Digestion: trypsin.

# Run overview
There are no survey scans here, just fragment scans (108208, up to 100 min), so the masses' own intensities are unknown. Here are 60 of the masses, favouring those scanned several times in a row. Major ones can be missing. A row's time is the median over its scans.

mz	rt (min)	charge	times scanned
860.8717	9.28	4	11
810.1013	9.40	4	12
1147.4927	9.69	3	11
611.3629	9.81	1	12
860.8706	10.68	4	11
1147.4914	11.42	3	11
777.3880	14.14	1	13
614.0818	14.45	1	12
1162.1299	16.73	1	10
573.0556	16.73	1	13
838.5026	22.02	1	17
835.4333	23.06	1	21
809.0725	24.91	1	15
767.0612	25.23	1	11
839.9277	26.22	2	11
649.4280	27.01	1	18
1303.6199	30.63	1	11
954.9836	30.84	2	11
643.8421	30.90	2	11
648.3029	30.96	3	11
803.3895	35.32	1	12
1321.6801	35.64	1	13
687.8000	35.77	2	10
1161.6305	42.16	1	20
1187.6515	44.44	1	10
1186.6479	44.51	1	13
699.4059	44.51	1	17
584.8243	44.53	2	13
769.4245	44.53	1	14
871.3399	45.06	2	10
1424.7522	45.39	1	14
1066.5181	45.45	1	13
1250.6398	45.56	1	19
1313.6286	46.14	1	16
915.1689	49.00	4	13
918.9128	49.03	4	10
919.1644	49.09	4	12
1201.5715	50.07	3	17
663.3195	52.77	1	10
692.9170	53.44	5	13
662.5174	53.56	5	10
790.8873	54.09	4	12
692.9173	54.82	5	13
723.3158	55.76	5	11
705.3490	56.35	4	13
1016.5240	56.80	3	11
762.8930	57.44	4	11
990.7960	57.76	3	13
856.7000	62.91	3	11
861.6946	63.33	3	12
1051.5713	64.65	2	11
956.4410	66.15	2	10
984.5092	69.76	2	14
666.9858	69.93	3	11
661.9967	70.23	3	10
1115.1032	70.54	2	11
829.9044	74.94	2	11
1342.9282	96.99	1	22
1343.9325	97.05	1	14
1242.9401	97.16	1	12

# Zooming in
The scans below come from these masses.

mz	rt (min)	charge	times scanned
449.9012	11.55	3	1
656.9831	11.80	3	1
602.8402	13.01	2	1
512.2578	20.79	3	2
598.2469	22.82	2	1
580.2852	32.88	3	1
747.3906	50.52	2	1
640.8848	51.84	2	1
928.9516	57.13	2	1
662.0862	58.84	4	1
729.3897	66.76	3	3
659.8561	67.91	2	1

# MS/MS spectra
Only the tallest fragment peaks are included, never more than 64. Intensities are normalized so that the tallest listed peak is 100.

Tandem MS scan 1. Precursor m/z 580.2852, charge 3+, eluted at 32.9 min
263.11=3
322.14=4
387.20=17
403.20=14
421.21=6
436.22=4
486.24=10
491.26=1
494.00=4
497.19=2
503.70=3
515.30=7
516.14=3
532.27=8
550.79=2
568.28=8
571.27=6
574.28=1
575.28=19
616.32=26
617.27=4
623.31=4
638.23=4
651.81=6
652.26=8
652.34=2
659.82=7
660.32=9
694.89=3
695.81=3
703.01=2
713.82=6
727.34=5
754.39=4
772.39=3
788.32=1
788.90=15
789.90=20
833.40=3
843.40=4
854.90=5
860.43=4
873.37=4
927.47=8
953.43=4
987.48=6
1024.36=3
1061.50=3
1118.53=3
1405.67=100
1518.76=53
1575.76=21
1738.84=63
Sequence: YGISSMIQSQEKPDR
How sure: 99%
Not ruled out: none close
Fragment ions: 1405.67 (y12+); 1738.84 (prec+); 1518.76 (y13+); 616.32 (y10++); 1575.76 (y14+); 387.20 (y3+); 403.20 (b4-H2O+); 660.32 (y11++ M+1); 659.82 (y11++); 515.30 (y4+); 987.48 (y8+); 421.21 (b4+); 754.39 (y6-H2O+); 772.39 (y6+); 550.79 (y9++); 574.28 (prec-H2O+++)

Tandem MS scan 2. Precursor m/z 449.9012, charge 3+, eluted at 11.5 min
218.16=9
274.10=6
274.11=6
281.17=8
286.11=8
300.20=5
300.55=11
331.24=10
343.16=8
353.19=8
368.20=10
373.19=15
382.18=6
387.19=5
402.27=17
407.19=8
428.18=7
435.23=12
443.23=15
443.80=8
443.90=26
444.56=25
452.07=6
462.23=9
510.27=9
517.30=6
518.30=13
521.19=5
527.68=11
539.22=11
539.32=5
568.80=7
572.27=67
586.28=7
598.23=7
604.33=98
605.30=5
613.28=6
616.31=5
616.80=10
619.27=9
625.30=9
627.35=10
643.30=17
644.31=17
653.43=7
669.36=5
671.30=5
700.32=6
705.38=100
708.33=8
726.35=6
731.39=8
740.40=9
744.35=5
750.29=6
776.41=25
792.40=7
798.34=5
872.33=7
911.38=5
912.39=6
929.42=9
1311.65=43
Sequence: KGAADEATSDALAK
How sure: 99%
Not ruled out: none close
Fragment ions: 705.38 (y7+); 604.33 (y6+); 572.27 (b6+); 443.90 (prec-H2O+++); 776.41 (y8+); 402.27 (y4+); 643.30 (b7+); 443.23 (b5+); 331.24 (y3+); 625.30 (b7-H2O+); 407.19 (b9-H2O++); 353.19 (y7++); 274.10 (int. SDA); 726.35 (b8-H2O+); 517.30 (y5+); 744.35 (b8+)

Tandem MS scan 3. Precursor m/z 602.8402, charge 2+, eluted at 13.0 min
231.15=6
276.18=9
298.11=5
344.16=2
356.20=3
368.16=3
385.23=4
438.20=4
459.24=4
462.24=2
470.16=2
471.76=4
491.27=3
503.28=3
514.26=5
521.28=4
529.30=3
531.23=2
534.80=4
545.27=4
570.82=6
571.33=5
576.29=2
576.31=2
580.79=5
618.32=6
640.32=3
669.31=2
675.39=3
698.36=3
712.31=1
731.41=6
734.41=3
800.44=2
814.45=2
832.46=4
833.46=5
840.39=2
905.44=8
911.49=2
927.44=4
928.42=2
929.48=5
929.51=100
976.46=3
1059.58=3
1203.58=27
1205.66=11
Sequence: FKPTLSQQQK
How sure: 90%
Not ruled out: none close
Fragment ions: 929.51 (y8+); 731.41 (y6+); 618.32 (y5+); 514.26 (y4-NH3+); 833.46 (y7+ M+1); 832.46 (y7+); 529.30 (y9++); 356.20 (b3-NH3+); 911.49 (y8-H2O+); 814.45 (y7-H2O+)

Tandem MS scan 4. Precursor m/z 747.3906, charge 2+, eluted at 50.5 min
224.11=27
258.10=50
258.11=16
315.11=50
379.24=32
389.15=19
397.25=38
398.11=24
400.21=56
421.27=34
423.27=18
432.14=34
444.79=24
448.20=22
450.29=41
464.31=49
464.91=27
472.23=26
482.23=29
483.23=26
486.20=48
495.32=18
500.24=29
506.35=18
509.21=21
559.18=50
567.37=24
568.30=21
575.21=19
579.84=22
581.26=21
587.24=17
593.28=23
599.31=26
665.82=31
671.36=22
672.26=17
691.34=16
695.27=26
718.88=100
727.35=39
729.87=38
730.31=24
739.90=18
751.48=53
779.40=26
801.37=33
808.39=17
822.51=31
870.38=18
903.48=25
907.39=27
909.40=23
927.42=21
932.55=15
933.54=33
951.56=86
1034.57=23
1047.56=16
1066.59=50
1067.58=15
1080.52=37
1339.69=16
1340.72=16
Sequence: GPC(cam)IDEAALVAHLK
How sure: 99%
Not ruled out: none close
Fragment ions: 718.88 (y13++); 951.56 (y9+); 751.48 (y7+); 1066.59 (y10+); 315.11 (b3+); 486.20 (int. PC(cam)ID); 397.25 (y3+); 933.54 (y9-H2O+); 379.24 (y3-H2O+); 822.51 (y8+); 567.37 (y5+); 909.40 (b9-H2O+); 927.42 (b9+); 672.26 (b6+); 1339.69 (y12+)

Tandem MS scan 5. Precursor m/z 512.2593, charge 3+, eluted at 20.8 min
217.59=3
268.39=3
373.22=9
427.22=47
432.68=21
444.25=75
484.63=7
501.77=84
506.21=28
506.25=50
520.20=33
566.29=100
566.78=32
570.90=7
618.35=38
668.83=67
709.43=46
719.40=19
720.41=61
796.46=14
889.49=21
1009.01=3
Sequence: QAGFEDPATEVSKR
How sure: 90%
Not ruled out: none close
Fragment ions: 566.29 (y10++); 501.77 (y9++); 444.25 (y8++); 506.25 (prec-H2O+++); 618.35 (y5+); 719.40 (y6+); 373.22 (y3-NH3+)

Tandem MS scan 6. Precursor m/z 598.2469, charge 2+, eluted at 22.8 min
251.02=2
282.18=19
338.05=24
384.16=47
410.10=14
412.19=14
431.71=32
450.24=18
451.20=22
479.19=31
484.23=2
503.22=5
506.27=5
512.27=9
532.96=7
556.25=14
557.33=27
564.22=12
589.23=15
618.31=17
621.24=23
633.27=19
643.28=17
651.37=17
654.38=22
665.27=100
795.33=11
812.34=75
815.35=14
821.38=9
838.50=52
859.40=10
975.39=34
Sequence: GYYFTGDGC(cam)R
How sure: 90%
Not ruled out: none close
Fragment ions: 665.27 (y6+); 812.34 (y7+); 384.16 (b3+); 975.39 (y8+); 412.19 (int. YFT); 564.22 (y5+)

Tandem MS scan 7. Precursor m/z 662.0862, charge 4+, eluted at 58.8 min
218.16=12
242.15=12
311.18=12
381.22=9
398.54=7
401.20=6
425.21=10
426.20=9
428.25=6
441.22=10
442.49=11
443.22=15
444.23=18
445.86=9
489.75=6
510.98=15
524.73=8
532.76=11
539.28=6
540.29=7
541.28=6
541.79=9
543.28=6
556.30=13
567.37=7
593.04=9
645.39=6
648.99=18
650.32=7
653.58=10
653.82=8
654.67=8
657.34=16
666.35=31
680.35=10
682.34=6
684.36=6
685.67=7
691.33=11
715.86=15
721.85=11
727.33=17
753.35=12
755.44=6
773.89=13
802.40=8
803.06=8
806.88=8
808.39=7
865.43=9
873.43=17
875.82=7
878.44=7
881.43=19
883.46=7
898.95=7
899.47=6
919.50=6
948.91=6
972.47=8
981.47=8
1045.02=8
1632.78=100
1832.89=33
Sequence: QISNLQQSISDAEQ(deam)RGENALKDAK at M+1
How sure: 85%
Not ruled out: none close
Fragment ions: 1632.78 (y15+); 1832.89 (y17+); 666.35 (b6-H2O+); 881.43 (b8-H2O+); 873.43 (y16++); 657.34 (prec-H2O++++); 715.86 (y13++); 443.22 (b4+); 556.30 (b5+); 242.15 (b2+); 425.21 (b4-H2O+); 680.35 (y12++); 426.20 (b4-NH3+); 1045.02 (y19++); 972.47 (y18-NH3++); 808.39 (y15-NH3++); 428.25 (int. ISNL); 684.36 (b6+); 539.28 (b5-NH3+); 645.39 (y6+); 899.47 (b8+)

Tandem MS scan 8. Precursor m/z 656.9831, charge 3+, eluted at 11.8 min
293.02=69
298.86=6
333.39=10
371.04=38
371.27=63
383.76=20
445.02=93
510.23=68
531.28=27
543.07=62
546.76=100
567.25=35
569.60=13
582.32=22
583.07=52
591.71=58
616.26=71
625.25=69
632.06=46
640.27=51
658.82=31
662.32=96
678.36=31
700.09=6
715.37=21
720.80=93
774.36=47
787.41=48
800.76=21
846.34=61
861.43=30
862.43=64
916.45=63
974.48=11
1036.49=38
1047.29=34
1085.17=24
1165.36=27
Sequence: unknown

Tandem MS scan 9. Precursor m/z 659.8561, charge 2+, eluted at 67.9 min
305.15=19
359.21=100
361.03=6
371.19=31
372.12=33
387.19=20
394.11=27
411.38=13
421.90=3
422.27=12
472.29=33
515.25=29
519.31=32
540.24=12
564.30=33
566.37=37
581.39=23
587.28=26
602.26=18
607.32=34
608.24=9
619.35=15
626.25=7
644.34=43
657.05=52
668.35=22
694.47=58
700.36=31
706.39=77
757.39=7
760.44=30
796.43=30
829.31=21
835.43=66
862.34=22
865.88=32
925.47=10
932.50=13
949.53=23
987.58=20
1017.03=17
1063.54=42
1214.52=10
Sequence: GVVDLESFLPSR
How sure: 99%
Not ruled out: none close
Fragment ions: 359.21 (y3+); 706.39 (y6+); 835.43 (y7+); 1063.54 (y9+); 472.29 (y4+); 371.19 (b4+); 700.36 (b7+); 619.35 (y5+)

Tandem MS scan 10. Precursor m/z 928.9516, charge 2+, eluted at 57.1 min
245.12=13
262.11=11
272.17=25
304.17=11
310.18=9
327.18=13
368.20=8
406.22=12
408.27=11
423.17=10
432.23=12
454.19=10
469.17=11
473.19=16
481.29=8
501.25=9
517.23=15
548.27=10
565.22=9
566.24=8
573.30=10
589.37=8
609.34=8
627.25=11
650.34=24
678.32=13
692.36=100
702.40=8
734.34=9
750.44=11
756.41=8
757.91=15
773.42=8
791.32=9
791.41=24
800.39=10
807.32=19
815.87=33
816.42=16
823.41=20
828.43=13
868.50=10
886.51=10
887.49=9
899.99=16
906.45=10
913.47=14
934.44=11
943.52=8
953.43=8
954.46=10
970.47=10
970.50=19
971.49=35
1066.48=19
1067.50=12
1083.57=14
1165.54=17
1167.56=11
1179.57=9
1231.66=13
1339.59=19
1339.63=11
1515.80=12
Sequence: IIYQC(cam)LNEMPDGLYK
How sure: 99%
Not ruled out: none close
Fragment ions: 692.36 (y6+); 815.87 (y13++); 791.41 (b6+); 823.41 (y7+); 1066.48 (y9+); 1339.59 (y11+); 1165.54 (b9+); 678.32 (b5+); 934.44 (y8-H2O+); 1179.57 (y10+); 734.34 (y12++); 310.18 (y2+)

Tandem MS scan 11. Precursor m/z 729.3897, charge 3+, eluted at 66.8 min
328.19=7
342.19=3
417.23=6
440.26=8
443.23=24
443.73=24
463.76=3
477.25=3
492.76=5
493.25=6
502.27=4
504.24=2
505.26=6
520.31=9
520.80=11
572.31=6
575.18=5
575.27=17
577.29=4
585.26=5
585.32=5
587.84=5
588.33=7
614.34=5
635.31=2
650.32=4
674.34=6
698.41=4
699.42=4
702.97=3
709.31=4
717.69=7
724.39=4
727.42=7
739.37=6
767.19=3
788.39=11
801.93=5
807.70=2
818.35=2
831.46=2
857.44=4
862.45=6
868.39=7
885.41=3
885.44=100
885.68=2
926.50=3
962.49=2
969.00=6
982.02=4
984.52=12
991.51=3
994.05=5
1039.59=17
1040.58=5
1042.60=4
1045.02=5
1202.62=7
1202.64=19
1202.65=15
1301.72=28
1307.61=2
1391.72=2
Sequence: VLDEKLPMLYVPNVAAEER
How sure: 99%
Not ruled out: none close
Fragment ions: 885.44 (y8+); 1301.72 (b11+); 443.73 (y8++ M+1); 443.23 (y8++); 1039.59 (b9+); 575.27 (y5+); 1202.65 (b10+); 984.52 (y9+); 788.39 (y7+); 328.19 (b3+); 674.34 (y6+); 585.32 (b5+); 492.76 (y9++); 698.41 (b6+); 463.76 (b8++); 926.50 (b8+); 1391.72 (y12+); 504.24 (y4+)

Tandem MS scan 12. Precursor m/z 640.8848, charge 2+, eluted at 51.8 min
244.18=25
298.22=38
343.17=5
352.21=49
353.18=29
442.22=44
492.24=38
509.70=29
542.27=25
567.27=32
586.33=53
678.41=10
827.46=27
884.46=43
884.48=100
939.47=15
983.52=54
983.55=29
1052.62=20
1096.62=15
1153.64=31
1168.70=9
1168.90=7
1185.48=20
Sequence: LALVGQLQVDPK
How sure: 90%
Not ruled out: none close
Fragment ions: 884.48 (y8+); 586.33 (y5+); 298.22 (b3+); 983.55 (y9+); 827.46 (y7+); 1096.62 (y10+); 678.41 (b7-NH3+)

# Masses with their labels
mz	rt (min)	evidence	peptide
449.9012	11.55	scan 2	KGAADEATSDALAK
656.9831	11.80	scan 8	no label
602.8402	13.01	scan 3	FKPTLSQQQK
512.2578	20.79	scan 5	QAGFEDPATEVSKR
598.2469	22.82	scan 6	GYYFTGDGC(cam)R
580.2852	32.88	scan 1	YGISSMIQSQEKPDR
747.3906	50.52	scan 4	GPC(cam)IDEAALVAHLK
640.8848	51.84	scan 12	LALVGQLQVDPK
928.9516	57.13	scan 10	IIYQC(cam)LNEMPDGLYK
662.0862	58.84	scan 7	QISNLQQSISDAEQ(deam)RGENALKDAK at M+1
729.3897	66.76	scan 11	VLDEKLPMLYVPNVAAEER
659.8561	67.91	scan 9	GVVDLESFLPSR